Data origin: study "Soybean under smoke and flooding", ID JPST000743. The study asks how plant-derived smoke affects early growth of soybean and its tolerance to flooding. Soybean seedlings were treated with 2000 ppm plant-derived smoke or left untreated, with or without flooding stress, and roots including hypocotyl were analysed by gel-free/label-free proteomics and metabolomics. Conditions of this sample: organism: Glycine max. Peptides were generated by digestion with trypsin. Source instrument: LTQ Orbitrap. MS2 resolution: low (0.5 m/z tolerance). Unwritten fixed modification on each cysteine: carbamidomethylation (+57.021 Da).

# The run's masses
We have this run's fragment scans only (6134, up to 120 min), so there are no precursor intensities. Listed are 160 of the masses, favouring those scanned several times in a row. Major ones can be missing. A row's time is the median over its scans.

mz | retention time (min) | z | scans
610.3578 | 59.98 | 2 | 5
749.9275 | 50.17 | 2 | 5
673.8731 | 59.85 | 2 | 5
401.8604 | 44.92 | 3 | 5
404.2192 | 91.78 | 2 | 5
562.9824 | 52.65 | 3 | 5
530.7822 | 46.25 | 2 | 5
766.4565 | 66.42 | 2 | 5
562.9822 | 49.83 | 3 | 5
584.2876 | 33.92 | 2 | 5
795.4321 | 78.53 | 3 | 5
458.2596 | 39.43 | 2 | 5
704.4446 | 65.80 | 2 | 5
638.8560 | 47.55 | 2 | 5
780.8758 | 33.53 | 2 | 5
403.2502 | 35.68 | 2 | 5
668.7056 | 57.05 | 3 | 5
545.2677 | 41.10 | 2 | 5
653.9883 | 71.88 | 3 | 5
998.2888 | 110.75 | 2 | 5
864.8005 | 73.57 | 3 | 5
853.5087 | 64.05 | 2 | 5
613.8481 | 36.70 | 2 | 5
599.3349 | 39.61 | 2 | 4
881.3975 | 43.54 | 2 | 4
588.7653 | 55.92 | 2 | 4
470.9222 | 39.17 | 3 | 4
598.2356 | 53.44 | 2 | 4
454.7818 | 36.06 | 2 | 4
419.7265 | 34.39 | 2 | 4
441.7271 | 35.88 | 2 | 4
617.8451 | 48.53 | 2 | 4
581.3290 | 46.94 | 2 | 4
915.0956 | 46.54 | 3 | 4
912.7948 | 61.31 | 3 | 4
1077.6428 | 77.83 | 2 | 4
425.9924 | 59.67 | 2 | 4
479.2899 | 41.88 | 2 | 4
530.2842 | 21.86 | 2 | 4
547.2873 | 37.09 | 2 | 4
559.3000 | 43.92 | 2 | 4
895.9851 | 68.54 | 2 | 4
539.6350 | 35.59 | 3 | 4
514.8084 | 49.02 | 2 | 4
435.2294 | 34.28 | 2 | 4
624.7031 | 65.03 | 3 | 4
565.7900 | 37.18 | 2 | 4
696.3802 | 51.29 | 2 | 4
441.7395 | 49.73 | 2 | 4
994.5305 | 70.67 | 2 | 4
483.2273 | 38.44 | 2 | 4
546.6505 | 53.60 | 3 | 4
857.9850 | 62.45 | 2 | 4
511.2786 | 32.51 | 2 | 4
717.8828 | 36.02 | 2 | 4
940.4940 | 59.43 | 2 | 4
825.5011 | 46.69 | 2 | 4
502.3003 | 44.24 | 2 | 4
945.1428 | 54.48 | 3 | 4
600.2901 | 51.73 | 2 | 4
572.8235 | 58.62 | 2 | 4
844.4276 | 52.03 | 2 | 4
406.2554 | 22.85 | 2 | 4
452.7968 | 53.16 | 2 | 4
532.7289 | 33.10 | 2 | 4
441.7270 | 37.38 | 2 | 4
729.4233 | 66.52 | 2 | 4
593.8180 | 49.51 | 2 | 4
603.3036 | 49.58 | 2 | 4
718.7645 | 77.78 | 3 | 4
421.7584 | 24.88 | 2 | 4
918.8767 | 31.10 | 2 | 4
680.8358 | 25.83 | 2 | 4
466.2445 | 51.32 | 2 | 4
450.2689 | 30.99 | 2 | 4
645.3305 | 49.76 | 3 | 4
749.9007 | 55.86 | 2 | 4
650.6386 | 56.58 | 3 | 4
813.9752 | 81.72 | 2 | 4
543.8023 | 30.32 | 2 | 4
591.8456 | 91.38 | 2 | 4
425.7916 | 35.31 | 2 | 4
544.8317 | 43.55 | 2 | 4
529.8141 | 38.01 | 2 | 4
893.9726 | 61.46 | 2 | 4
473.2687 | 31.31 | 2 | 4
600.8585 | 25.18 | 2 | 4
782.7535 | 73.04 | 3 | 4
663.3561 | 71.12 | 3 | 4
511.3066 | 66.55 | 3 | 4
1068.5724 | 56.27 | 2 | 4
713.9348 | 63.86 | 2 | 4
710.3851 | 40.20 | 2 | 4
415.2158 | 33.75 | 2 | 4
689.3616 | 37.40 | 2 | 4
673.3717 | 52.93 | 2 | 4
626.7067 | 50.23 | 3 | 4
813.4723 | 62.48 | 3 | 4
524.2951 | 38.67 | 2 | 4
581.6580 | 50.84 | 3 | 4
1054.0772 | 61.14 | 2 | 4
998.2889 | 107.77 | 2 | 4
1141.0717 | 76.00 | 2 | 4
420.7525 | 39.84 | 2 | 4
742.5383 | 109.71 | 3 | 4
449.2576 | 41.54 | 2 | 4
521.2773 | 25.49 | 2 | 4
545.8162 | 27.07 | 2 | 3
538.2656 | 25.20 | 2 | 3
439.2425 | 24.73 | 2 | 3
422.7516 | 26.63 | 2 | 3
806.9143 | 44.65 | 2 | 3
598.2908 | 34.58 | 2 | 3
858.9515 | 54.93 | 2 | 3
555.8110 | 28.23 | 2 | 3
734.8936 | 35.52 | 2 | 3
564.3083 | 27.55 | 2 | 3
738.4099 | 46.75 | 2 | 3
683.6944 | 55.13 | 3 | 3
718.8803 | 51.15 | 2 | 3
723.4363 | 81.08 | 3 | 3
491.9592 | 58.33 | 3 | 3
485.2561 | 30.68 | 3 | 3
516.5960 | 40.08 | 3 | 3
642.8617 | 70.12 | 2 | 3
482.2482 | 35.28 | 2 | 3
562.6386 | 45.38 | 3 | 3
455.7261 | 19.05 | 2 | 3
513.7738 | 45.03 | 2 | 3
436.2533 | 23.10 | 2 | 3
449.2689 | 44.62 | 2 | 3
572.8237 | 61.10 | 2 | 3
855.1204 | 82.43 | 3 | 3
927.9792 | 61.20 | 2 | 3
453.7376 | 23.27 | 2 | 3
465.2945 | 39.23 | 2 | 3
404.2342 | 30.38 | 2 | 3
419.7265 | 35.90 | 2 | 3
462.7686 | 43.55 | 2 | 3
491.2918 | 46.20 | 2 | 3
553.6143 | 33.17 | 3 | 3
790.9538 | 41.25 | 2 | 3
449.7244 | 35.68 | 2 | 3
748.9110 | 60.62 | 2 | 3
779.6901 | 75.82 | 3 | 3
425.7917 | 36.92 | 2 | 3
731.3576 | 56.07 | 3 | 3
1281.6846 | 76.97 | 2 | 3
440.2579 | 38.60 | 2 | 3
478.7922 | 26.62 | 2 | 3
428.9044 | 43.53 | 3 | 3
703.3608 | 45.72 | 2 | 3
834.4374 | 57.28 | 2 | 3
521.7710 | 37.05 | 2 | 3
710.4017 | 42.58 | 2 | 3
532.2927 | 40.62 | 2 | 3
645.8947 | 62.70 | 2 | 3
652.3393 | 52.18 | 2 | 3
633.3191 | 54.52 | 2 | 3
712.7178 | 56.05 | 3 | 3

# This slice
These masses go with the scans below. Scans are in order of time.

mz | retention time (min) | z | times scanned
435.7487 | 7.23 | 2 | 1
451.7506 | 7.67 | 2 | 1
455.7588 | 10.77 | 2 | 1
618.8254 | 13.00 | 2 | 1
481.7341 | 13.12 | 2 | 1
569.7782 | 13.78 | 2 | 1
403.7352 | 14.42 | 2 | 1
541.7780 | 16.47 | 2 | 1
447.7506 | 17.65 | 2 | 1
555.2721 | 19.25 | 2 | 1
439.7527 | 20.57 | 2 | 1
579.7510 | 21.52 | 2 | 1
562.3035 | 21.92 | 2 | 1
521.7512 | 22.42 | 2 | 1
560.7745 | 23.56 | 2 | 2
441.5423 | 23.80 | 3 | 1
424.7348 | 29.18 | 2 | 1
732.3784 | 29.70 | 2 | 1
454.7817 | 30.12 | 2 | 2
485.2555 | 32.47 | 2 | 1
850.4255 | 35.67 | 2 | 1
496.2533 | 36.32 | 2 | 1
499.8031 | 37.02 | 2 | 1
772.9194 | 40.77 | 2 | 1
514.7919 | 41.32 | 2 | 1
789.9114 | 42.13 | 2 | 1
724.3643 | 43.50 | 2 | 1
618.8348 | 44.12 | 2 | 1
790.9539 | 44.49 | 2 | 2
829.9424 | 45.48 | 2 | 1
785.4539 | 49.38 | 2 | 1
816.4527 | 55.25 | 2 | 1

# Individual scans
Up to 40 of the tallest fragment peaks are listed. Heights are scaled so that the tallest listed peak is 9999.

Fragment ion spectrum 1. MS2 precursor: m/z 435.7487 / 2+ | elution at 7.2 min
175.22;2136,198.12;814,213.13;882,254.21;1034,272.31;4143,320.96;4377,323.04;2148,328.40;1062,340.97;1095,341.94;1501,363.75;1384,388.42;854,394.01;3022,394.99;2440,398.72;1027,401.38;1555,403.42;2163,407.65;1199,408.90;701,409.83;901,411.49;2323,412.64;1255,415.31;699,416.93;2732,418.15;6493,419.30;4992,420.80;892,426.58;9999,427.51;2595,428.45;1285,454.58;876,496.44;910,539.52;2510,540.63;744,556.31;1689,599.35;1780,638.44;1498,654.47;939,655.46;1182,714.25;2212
Fragment assignments:
175.22,y1
272.31,y2
556.31,y4
655.46,y5
328.40,y5++
363.75,y6++
599.35,b6
254.21,y2-H2O
638.44,y5-NH3
198.12,b3-H2O
415.31,a5
426.58,parent-H2O++
Top candidate: GSAVQRPR (very strong, 99%)

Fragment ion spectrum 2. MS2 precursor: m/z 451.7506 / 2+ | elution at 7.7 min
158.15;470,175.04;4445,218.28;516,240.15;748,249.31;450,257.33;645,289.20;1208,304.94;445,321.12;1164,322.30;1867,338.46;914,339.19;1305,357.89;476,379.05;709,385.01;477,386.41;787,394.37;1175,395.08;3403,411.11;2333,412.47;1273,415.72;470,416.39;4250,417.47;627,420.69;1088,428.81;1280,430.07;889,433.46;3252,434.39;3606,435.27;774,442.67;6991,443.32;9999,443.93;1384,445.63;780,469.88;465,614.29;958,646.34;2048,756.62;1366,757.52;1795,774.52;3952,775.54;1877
Fragment assignments:
218.28,y2
289.20,y3
646.34,y6
774.52,y7
257.33,b2
614.29,b5
240.15,b2-NH3
442.67,parent-H2O++
775.54,y7 isotope
Top candidate: KQELDAAK (weak, 60%) / KQDLEAAK (weak, 40%)

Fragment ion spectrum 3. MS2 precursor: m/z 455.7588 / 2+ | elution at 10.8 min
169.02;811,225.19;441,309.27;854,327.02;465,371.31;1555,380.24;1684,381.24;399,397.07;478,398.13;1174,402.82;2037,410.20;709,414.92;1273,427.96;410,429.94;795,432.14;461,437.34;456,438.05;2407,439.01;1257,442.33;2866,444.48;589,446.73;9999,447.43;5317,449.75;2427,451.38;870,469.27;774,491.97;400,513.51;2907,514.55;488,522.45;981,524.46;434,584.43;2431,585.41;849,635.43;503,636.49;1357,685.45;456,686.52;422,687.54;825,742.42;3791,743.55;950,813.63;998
Fragment assignments:
371.31,y3
442.33,y4
513.51,y5
584.43,y6
685.45,y7
742.42,y8
813.63,y9
169.02,b2
469.27,b6
309.27,b4-H2O
380.24,b5-H2O
451.38,b6-H2O
446.73,parent-H2O++
514.55,y5 isotope
585.41,y6 isotope
743.55,y8 isotope
Top candidate: PAGTAAAPVR (strong, 90%)

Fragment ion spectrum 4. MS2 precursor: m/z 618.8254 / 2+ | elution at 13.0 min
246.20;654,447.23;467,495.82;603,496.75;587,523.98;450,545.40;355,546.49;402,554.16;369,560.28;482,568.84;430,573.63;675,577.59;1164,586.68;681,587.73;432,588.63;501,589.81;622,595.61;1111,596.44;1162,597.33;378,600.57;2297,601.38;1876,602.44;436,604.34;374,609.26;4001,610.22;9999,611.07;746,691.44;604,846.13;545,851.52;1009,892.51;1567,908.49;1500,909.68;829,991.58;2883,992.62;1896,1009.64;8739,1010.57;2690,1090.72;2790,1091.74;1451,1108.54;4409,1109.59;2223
Fragment assignments:
246.20,y2
604.34,y5
691.44,y6
851.52,y7
908.49,y8
1009.64,y9
1108.54,y10
892.51,b8
991.58,b9
1090.72,b10
610.22,parent-H2O++
909.68,y8 isotope
992.62,b9 isotope
1010.57,y9 isotope
1091.74,b10 isotope
1109.59,y10 isotope
Top candidate: KVTGCSCVVVK (very strong, 99%)

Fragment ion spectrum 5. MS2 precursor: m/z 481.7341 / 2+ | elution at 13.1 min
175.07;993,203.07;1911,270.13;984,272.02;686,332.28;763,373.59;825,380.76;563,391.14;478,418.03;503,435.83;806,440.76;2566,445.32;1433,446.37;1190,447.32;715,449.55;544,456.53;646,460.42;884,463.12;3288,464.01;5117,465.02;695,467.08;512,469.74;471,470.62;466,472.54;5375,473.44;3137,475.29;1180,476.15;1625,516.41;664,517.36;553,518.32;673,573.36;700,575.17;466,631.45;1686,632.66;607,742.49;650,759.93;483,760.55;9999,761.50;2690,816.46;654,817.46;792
Fragment assignments:
445.32,y4
516.41,y5
631.45,y6
760.55,y7
380.76,y7++
203.07,b2
332.28,b3
518.32,b5
575.17,b6
816.46,b8
742.49,y7-H2O
175.07,a2
472.54,parent-H2O++
761.50,y7 isotope
Top candidate: AMEDAGLQK (very strong, 99%)

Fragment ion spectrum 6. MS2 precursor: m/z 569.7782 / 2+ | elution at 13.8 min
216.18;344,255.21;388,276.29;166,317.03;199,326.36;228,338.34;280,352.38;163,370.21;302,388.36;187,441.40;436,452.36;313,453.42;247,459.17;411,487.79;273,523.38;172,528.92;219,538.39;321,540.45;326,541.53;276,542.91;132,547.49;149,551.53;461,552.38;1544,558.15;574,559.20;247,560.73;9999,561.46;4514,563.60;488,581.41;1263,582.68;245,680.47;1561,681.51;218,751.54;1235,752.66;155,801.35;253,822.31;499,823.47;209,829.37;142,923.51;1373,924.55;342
Fragment assignments:
338.34,y2
452.36,y3
581.41,y4
680.47,y5
751.54,y6
923.51,y8
216.18,b2
459.17,b5
801.35,b8
370.21,b4-H2O
441.40,b5-H2O
540.45,b6-H2O
560.73,parent-H2O++
681.51,y5 isotope
752.66,y6 isotope
924.55,y8 isotope
Top candidate: TNTAAVENYR (very strong, 99%)

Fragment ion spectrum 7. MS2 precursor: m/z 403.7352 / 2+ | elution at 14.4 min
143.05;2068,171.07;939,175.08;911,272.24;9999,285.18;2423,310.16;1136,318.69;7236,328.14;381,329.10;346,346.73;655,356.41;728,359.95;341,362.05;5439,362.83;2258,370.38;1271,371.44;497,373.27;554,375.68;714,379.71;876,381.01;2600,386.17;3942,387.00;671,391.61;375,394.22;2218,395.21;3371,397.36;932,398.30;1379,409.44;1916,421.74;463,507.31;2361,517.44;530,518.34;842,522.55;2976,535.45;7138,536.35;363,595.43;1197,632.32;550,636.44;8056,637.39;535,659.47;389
Fragment assignments:
175.08,y1
272.24,y2
409.44,y3
522.55,y4
636.44,y5
318.69,y5++
171.07,b2
285.18,b3
398.30,b4
535.45,b5
632.32,b6
517.44,b5-H2O
518.34,b5-NH3
143.05,a2
395.21,parent-H2O++
536.35,b5 isotope
637.39,y5 isotope
Top candidate: GINLHPR (strong, 95%)

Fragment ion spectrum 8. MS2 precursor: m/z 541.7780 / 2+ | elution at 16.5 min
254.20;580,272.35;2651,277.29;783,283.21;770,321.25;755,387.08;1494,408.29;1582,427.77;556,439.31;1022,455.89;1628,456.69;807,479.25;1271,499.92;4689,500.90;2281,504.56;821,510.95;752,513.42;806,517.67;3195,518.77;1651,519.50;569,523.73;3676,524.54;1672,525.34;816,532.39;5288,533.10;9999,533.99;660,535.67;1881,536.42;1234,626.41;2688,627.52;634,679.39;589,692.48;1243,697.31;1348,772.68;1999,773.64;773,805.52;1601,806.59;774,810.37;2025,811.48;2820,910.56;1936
Fragment assignments:
321.25,y3
408.29,y4
479.25,y5
626.41,y6
697.31,y7
811.48,y8
910.56,y9
455.89,y9++
272.35,b3
679.39,y7-H2O
254.20,b3-H2O
439.31,b5-H2O
533.10,parent-H2O++
627.52,y6 isotope
Top candidate: ATVNAFASSSK (very strong, 99%)

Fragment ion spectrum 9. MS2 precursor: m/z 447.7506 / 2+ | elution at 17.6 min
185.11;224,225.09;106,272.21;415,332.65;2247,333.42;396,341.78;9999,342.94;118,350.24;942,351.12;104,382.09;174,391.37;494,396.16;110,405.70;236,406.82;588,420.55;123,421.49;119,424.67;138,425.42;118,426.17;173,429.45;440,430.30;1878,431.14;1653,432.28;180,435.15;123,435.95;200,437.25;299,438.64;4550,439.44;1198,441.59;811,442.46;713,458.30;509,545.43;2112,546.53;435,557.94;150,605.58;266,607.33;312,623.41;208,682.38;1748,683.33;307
Fragment assignments:
272.21,y2
458.30,y3
545.43,y4
682.38,y5
341.78,y5++
391.37,y6++
350.24,b3
437.25,b4
623.41,b5
332.65,y5-H2O++
185.11,a2
438.64,parent-H2O++
351.12,b3 isotope
546.53,y4 isotope
683.33,y5 isotope
Top candidate: LVHSWPR (very strong, 99%)

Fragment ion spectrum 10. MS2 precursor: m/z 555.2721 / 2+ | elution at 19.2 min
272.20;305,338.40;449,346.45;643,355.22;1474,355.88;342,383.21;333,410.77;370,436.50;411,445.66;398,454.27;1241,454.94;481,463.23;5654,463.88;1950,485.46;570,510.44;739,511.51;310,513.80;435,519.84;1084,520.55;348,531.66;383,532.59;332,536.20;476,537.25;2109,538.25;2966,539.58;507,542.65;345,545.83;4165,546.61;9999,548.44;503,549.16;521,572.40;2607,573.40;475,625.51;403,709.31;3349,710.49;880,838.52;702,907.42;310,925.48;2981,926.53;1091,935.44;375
Fragment assignments:
338.40,y2
485.46,y3
572.40,y4
709.31,y5
355.22,y5++
838.52,y6
925.48,y7
463.23,y7++
519.84,y8++
272.20,b3
538.25,b5
625.51,b6
935.44,b8
454.27,y7-H2O++
383.21,b4-H2O
510.44,a5
546.61,parent-H2O++
573.40,y4 isotope
710.49,y5 isotope
926.53,y7 isotope
Top candidate: ALSEHSFYR (very strong, 99%)

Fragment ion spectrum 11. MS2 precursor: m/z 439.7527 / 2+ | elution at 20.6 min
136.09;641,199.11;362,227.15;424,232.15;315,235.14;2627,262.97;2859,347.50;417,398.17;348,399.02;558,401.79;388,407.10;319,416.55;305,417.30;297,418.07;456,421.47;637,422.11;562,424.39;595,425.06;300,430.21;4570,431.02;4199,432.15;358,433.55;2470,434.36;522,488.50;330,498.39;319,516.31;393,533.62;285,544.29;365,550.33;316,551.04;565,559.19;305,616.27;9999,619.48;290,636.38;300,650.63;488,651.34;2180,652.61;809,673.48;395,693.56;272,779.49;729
Fragment assignments:
616.27,y6
262.97,b2
235.14,a2
136.09,immonium Y
Top candidate: VYPASTLK (very weak, 35%) / VYVEQIK (very weak, 20%) / VYGAVLEK (very weak, 10%)

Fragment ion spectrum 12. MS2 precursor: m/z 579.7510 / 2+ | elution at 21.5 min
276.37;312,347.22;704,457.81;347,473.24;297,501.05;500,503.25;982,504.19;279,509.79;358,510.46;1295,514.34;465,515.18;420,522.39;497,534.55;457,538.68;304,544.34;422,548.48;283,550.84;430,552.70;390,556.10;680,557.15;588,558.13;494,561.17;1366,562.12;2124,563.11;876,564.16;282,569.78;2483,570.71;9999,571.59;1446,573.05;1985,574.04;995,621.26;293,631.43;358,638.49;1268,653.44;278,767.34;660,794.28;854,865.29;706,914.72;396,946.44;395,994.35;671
Fragment assignments:
276.37,y2
347.22,y3
510.46,y4
638.49,y5
767.34,y6
457.81,y7++
503.25,b4-H2O
631.43,b5-H2O
794.28,b6-H2O
865.29,b7-H2O
994.35,b8-H2O
570.71,parent-H2O++
504.19,b4-H2O isotope
Top candidate: EDFEQYAEK (very strong, 99%)

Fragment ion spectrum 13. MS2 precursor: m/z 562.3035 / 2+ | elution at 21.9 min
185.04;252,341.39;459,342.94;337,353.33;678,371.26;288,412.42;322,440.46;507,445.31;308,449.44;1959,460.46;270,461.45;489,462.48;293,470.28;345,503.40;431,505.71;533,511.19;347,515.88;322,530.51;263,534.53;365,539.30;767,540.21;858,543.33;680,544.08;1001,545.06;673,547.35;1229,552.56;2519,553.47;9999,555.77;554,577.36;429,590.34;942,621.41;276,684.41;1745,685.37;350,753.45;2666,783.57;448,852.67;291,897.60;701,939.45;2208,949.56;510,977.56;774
Fragment assignments:
503.40,y4
590.34,y5
753.45,y6
939.45,y8
470.28,y8++
371.26,b4
621.41,b6
977.56,b9
353.33,b4-H2O
949.56,a9
553.47,parent-H2O++
Top candidate: LASVYSEVQK (very strong, 99%)

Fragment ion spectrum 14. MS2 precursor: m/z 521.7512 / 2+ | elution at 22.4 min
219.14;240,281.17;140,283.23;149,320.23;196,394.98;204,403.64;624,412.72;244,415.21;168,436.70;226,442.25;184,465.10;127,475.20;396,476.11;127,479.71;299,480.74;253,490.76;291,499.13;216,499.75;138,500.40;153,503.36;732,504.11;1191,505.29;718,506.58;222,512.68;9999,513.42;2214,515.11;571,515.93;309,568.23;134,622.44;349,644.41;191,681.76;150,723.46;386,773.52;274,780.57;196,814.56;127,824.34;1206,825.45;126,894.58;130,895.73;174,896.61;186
Fragment assignments:
475.20,y4
622.44,y5
723.46,y6
824.34,y7
412.72,y7++
219.14,b2
512.68,parent-H2O++
476.11,y4 isotope
825.45,y7 isotope
Top candidate: FATTFNADR (very strong, 99%)

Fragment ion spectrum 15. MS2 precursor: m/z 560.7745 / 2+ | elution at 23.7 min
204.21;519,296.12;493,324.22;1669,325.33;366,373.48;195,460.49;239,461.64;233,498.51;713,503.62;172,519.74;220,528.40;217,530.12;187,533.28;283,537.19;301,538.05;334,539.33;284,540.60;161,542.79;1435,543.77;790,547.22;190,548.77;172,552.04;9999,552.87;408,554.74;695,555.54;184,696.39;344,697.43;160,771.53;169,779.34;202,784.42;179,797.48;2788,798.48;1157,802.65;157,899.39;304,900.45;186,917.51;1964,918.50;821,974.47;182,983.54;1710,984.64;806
Fragment assignments:
204.21,y2
533.28,y5
696.39,y6
797.48,y7
983.54,y8
324.22,b2
917.51,b7
974.47,b8
784.42,b6-H2O
899.39,b7-H2O
296.12,a2
552.04,parent-H2O++
697.43,y6 isotope
798.48,y7 isotope
900.45,b7-H2O isotope
918.50,b7 isotope
984.64,y8 isotope
Top candidate: HWTYTIDGK (very strong, 99%)

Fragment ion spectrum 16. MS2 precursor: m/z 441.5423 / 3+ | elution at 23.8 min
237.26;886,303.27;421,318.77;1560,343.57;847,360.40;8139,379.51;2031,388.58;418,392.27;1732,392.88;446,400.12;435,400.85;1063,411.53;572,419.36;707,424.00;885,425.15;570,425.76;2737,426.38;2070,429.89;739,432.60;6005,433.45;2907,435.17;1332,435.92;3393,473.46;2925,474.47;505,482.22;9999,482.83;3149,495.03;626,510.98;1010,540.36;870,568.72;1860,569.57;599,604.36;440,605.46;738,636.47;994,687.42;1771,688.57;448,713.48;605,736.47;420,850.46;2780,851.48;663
Fragment assignments:
303.27,y2
360.40,y3
473.46,y4
237.26,y4++
636.47,y5
318.77,y5++
392.27,y6++
540.36,b5
687.42,b6
850.46,b7
425.76,b7++
482.22,b8++
510.98,b9++
435.92,parent-H2O+++
474.47,y4 isotope
688.57,b6 isotope
851.48,b7 isotope
Top candidate: HASDEFYLGQR (very strong, 99%)

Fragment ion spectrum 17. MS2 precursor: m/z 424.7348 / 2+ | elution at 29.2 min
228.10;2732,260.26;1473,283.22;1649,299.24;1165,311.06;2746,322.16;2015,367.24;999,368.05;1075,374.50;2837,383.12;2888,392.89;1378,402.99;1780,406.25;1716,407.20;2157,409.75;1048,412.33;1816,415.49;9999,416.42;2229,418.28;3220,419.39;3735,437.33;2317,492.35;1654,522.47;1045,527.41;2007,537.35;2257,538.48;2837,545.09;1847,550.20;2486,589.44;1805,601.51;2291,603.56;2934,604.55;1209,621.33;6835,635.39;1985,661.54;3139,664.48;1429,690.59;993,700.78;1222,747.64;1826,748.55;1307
Fragment assignments:
322.16,y2
437.33,y3
550.20,y4
621.33,y5
228.10,b2
299.24,b3
412.33,b4
527.41,b5
415.49,parent-H2O++
Top candidate: LNAIDFR (very strong, 99%)

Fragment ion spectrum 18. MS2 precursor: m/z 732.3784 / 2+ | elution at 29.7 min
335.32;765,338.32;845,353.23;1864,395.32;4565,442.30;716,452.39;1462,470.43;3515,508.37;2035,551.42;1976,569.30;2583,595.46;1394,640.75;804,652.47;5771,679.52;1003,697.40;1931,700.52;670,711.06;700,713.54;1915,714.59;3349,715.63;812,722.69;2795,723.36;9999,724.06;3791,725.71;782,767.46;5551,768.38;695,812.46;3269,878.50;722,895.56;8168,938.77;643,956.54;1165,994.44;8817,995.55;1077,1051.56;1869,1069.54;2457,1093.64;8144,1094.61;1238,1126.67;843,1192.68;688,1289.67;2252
Fragment assignments:
338.32,y2
395.32,y3
508.37,y4
595.46,y5
652.47,y6
767.46,y7
895.56,y8
994.44,y9
1093.64,y10
1192.68,y11
640.75,y12++
470.43,b5
569.30,b6
697.40,b7
812.46,b8
956.54,b10
1069.54,b11
1126.67,b12
1289.67,b13
878.50,y8-NH3
353.23,b4-H2O
452.39,b5-H2O
551.42,b6-H2O
679.52,b7-H2O
938.77,b10-H2O
1051.56,b11-H2O
442.30,a5
723.36,parent-H2O++
768.38,y7 isotope
995.55,y9 isotope
1094.61,y10 isotope
Top candidate: SPSVVVQDGSLGYR (very strong, 99%)

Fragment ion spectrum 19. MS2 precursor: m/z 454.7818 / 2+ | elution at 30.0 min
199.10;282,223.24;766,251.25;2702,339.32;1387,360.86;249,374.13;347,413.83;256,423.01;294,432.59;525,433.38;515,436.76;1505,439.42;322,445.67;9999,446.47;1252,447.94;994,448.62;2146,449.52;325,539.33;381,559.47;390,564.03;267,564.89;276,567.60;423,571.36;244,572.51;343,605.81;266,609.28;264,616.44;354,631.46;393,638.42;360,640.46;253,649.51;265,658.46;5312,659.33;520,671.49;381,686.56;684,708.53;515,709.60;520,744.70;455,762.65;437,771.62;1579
Fragment assignments:
571.36,y5
658.46,y6
771.62,y7
251.25,b2
649.51,b6
762.65,b7
640.46,y6-H2O
631.46,b6-H2O
223.24,a2
445.67,parent-H2O++
659.33,y6 isotope
Top candidate: HLSLPTIK (very strong, 99%)

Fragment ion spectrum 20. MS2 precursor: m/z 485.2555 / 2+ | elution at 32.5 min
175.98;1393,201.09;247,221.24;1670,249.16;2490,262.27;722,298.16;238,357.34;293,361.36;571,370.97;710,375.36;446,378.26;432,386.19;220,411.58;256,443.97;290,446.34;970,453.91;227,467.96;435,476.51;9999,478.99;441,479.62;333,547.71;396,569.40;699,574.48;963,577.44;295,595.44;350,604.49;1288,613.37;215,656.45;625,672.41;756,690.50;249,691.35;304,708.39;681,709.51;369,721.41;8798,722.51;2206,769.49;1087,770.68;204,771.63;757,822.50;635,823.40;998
Fragment assignments:
262.27,y2
375.36,y3
446.34,y4
574.48,y5
721.41,y6
361.36,y6++
822.50,y7
249.16,b2
595.44,b5
708.39,b6
823.40,b7
357.34,y3-H2O
378.26,b3-H2O
577.44,b5-H2O
690.50,b6-H2O
691.35,b6-NH3
221.24,a2
476.51,parent-H2O++
709.51,b6 isotope
722.51,y6 isotope
Top candidate: FTFQAIDK (very strong, 99%)

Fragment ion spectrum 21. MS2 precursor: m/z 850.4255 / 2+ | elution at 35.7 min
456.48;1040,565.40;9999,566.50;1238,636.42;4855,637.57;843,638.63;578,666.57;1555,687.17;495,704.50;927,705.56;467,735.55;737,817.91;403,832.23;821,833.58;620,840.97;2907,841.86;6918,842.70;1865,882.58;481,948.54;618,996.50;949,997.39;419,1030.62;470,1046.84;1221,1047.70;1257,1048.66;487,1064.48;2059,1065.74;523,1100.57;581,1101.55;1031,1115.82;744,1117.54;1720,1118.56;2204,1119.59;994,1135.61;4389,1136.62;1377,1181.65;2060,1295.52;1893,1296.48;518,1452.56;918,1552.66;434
Fragment assignments:
565.40,y5
636.42,y6
735.55,y7
882.58,y8
996.50,y9
1181.65,y12
1295.52,y13
704.50,b8
1064.48,b11
1135.61,b12
1452.56,b15
687.17,b8-NH3
948.54,b10-NH3
1047.70,b11-NH3
1117.54,b12-H2O
1118.56,b12-NH3
841.86,parent-H2O++
566.50,y5 isotope
637.57,y6 isotope
705.56,b8 isotope
997.39,y9 isotope
1048.66,b11-NH3 isotope
1119.59,b12-NH3 isotope
1136.62,b12 isotope
1296.48,y13 isotope
Top candidate: YGALNGGANFVAPGYTK (very strong, 99%)

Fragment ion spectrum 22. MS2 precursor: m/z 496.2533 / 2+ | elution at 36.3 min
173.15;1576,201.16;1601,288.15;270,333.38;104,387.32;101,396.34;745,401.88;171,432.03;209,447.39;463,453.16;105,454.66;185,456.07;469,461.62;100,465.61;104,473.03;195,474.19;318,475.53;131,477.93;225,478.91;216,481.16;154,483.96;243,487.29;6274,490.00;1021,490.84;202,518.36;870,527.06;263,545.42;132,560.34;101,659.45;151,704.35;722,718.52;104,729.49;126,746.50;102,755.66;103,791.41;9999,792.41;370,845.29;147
Fragment assignments:
447.39,y3
704.35,y5
791.41,y6
396.34,y6++
201.16,b2
288.15,b3
173.15,a2
487.29,parent-H2O++
792.41,y6 isotope
Top candidate: LSSAWNWK (strong, 90%) / LSSWANWK (very weak, 10%)

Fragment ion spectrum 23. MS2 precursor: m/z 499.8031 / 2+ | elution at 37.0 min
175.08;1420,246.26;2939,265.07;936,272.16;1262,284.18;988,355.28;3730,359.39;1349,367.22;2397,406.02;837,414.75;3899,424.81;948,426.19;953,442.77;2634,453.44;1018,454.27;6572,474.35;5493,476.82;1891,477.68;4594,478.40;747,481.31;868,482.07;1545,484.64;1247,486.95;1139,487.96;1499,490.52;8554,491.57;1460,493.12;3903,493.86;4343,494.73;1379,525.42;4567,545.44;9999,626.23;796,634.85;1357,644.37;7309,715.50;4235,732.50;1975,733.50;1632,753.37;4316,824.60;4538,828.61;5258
Fragment assignments:
175.08,y1
246.26,y2
359.39,y3
474.35,y4
545.44,y5
644.37,y6
715.50,y7
828.61,y8
414.75,y8++
284.18,b3
355.28,b4
454.27,b5
525.42,b6
824.60,b9
406.02,y8-H2O++
Top candidate: AVLAVADLAR (very strong, 99%)

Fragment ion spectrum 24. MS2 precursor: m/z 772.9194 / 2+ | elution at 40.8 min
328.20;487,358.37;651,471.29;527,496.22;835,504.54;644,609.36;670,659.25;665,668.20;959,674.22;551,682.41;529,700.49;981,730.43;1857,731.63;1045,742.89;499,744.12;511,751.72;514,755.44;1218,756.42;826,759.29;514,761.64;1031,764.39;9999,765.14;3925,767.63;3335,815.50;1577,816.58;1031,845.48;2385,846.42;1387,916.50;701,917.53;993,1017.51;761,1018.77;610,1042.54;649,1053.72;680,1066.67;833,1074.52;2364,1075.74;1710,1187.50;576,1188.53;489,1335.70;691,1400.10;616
Fragment assignments:
730.43,y7
845.48,y8
916.50,y9
1017.51,y10
1074.52,y11
668.20,y13++
358.37,b3
471.29,b4
700.49,b7
815.50,b8
682.41,b7-H2O
764.39,parent-H2O++
731.63,y7 isotope
816.58,b8 isotope
846.42,y8 isotope
Top candidate: PIFLGTADPNTALSK (very strong, 99%)

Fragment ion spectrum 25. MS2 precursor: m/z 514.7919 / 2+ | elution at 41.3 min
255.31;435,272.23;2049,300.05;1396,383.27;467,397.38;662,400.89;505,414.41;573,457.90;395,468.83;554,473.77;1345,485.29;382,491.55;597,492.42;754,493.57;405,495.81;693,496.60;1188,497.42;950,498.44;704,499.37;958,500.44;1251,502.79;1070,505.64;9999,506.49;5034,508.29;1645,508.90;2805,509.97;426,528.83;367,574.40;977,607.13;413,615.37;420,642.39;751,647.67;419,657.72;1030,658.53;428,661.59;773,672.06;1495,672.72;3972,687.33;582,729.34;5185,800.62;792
Fragment assignments:
414.41,y4
642.39,y6
729.34,y7
300.05,b2
500.44,b4
615.37,b5
272.23,a2
505.64,parent-H2O++
Top candidate: WLSLDPVAK (strong, 95%)

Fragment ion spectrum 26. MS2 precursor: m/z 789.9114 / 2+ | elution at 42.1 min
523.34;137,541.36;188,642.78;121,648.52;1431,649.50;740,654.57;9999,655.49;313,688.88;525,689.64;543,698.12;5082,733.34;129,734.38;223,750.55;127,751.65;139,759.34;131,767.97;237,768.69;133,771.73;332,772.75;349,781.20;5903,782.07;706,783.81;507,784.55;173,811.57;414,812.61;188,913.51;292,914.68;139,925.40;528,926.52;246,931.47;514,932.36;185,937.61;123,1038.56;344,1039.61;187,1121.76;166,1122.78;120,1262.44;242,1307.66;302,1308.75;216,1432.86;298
Fragment assignments:
648.52,y6
811.57,y7
925.40,y8
1038.56,y9
1307.66,y12
698.12,y13++
931.47,b9
1262.44,b12
1432.86,b14
688.88,y13-H2O++
913.51,b9-H2O
654.57,y12++ or b7
781.20,parent-H2O++
649.50,y6 isotope
812.61,y7 isotope
914.68,b9-H2O isotope
926.52,y8 isotope
932.36,b9 isotope
1039.61,y9 isotope
1308.75,y12 isotope
Top candidate: LASPGDLNYPSFAVK (very strong, 99%)

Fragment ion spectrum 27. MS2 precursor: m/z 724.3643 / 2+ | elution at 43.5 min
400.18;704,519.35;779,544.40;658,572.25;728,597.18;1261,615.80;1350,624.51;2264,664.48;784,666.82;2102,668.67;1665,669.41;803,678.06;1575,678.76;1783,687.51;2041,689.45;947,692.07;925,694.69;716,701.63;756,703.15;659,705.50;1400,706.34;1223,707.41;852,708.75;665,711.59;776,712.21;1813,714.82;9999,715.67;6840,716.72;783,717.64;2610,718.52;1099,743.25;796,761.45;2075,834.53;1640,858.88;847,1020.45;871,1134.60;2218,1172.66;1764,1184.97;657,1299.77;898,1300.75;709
Fragment assignments:
519.35,y4
687.51,y6
834.53,y7
1020.45,y9
1134.60,y10
624.51,y11++
761.45,b7
1172.66,b11
572.25,y5-H2O
669.41,y6-H2O
400.18,a4
Top candidate: SIINGEFPAGWEK (very strong, 99%)

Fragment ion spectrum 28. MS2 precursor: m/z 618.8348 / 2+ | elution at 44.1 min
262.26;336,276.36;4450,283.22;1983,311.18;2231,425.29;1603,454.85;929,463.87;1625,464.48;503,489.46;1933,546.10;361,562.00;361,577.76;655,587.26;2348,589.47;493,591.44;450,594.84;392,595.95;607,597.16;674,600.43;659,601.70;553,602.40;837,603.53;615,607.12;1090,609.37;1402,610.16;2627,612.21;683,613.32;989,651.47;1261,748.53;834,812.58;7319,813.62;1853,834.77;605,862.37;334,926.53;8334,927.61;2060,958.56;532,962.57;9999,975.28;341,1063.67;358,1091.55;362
Fragment assignments:
262.26,y2
489.46,y4
602.40,y5
812.58,y7
926.53,y8
463.87,y8++
311.18,b2
425.29,b3
748.53,b6
454.85,y8-H2O++
958.56,b8-NH3
283.22,a2
610.16,parent-H2O++
813.62,y7 isotope
927.61,y8 isotope
Top candidate: FYNPIINIDK (very strong, 99%)

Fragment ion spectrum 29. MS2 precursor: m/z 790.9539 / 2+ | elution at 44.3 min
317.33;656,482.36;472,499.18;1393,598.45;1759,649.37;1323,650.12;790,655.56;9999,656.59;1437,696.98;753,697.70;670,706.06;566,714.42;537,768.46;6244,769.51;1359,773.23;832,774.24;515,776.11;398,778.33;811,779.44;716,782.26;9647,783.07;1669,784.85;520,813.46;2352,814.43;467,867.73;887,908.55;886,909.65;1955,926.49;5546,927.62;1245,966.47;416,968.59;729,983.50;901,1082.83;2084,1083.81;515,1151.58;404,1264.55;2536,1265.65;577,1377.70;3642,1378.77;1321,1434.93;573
Fragment assignments:
317.33,y3
598.45,y6
655.56,y7
768.46,y8
867.73,y9
968.59,y10
1082.83,y11
706.06,y14++
499.18,b5
714.42,b7
813.46,b8
926.49,b9
983.50,b10
1151.58,b12
1264.55,b13
1377.70,b14
1434.93,b15
696.98,y14-H2O++
482.36,b5-NH3
908.55,b9-H2O
909.65,b9-NH3
966.47,b10-NH3
782.26,parent-H2O++
656.59,y7 isotope
769.51,y8 isotope
814.43,b8 isotope
927.62,b9 isotope
1083.81,y11 isotope
1265.65,b13 isotope
1378.77,b14 isotope
Top candidate: AVDNVNTVIGPALIGK (very strong, 98%)

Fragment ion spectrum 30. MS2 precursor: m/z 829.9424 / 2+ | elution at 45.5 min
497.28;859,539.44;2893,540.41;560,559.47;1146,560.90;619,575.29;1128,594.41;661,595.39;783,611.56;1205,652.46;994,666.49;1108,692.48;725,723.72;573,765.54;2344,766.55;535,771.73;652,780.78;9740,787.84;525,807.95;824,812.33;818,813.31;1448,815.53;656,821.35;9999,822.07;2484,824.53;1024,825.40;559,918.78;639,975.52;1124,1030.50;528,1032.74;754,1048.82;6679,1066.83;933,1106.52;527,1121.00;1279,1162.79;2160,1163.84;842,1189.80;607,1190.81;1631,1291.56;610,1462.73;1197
Fragment assignments:
539.44,y5
652.46,y6
765.54,y7
1048.82,y10
1162.79,y11
1462.73,y14
780.78,y15++
497.28,b5
611.56,b6
771.73,y15-H2O++
594.41,b6-NH3
1189.80,b12-H2O
1190.81,b12-NH3
821.35,parent-H2O++
540.41,y5 isotope
766.55,y7 isotope
1163.84,y11 isotope
Top candidate: VPGNENPSVLISFASK (very strong, 99%)

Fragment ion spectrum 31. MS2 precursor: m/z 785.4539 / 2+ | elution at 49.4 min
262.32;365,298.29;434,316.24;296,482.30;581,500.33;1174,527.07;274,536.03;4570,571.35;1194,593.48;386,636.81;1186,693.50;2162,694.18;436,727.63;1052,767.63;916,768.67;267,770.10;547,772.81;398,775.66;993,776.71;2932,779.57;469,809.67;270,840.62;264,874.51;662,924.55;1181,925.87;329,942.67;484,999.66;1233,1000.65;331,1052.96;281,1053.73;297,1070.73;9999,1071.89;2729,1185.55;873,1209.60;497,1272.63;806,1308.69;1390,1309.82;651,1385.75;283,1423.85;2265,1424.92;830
Fragment assignments:
262.32,y2
571.35,y5
727.63,y6
874.51,y7
1070.73,y9
536.03,y9++
1185.55,y10
593.48,y10++
1272.63,y11
636.81,y11++
1385.75,y12
693.50,y12++
298.29,b3
500.33,b5
999.66,b9
1209.60,b11
1308.69,b12
1423.85,b13
1053.73,y9-NH3
482.30,b5-H2O
776.71,parent-H2O++
1000.65,b9 isotope
1071.89,y9 isotope
1309.82,b12 isotope
1424.92,b13 isotope
Top candidate: ALLSDPVFRPLVDK (very strong, 99%)

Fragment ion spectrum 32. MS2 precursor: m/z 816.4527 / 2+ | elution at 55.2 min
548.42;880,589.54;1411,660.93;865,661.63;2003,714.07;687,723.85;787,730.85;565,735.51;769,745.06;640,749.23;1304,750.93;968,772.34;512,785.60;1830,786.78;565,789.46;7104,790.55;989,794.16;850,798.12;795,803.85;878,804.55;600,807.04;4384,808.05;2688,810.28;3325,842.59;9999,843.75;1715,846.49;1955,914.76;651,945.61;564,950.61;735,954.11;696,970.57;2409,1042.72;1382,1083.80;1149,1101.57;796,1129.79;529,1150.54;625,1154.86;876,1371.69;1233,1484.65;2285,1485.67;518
Fragment assignments:
589.54,y5
785.60,y7
842.59,y8
970.57,y9
1083.80,y10
1154.86,y11
723.85,y13++
548.42,b5
661.63,b6
789.46,b7
846.49,b8
1042.72,b10
1129.79,b11
1371.69,b13
1484.65,b14
772.34,b7-NH3
1101.57,a11
807.04,parent-H2O++
786.78,y7 isotope
790.55,b7 isotope
843.75,y8 isotope
1485.67,b14 isotope
Top candidate: LAYEALQGPVSELLK at M+1 (strong, 90%)

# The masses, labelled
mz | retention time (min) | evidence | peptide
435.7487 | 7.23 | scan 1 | GSAVQRPR
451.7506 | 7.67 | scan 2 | KQELDAAK (uncertain)
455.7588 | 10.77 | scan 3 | PAGTAAAPVR
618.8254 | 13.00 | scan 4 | KVTGCSCVVVK
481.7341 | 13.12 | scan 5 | AMEDAGLQK
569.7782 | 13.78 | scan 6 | TNTAAVENYR
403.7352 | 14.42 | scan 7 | GINLHPR
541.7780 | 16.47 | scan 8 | ATVNAFASSSK
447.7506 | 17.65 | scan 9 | LVHSWPR
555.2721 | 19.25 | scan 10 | ALSEHSFYR
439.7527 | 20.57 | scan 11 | VYPASTLK (only a guess)
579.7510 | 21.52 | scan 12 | EDFEQYAEK
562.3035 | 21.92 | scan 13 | LASVYSEVQK
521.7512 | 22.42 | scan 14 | FATTFNADR
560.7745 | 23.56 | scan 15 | HWTYTIDGK
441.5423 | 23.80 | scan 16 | HASDEFYLGQR
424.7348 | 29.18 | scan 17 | LNAIDFR
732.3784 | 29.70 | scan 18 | SPSVVVQDGSLGYR
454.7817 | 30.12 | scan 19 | HLSLPTIK
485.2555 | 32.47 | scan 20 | FTFQAIDK
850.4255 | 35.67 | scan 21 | YGALNGGANFVAPGYTK
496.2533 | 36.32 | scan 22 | LSSAWNWK
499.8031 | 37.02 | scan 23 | AVLAVADLAR
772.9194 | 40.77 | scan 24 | PIFLGTADPNTALSK
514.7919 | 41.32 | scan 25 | WLSLDPVAK
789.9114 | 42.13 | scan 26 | LASPGDLNYPSFAVK
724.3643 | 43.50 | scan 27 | SIINGEFPAGWEK
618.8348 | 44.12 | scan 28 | FYNPIINIDK
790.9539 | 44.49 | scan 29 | AVDNVNTVIGPALIGK
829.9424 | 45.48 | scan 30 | VPGNENPSVLISFASK
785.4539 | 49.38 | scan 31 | ALLSDPVFRPLVDK
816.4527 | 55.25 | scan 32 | LAYEALQGPVSELLK at M+1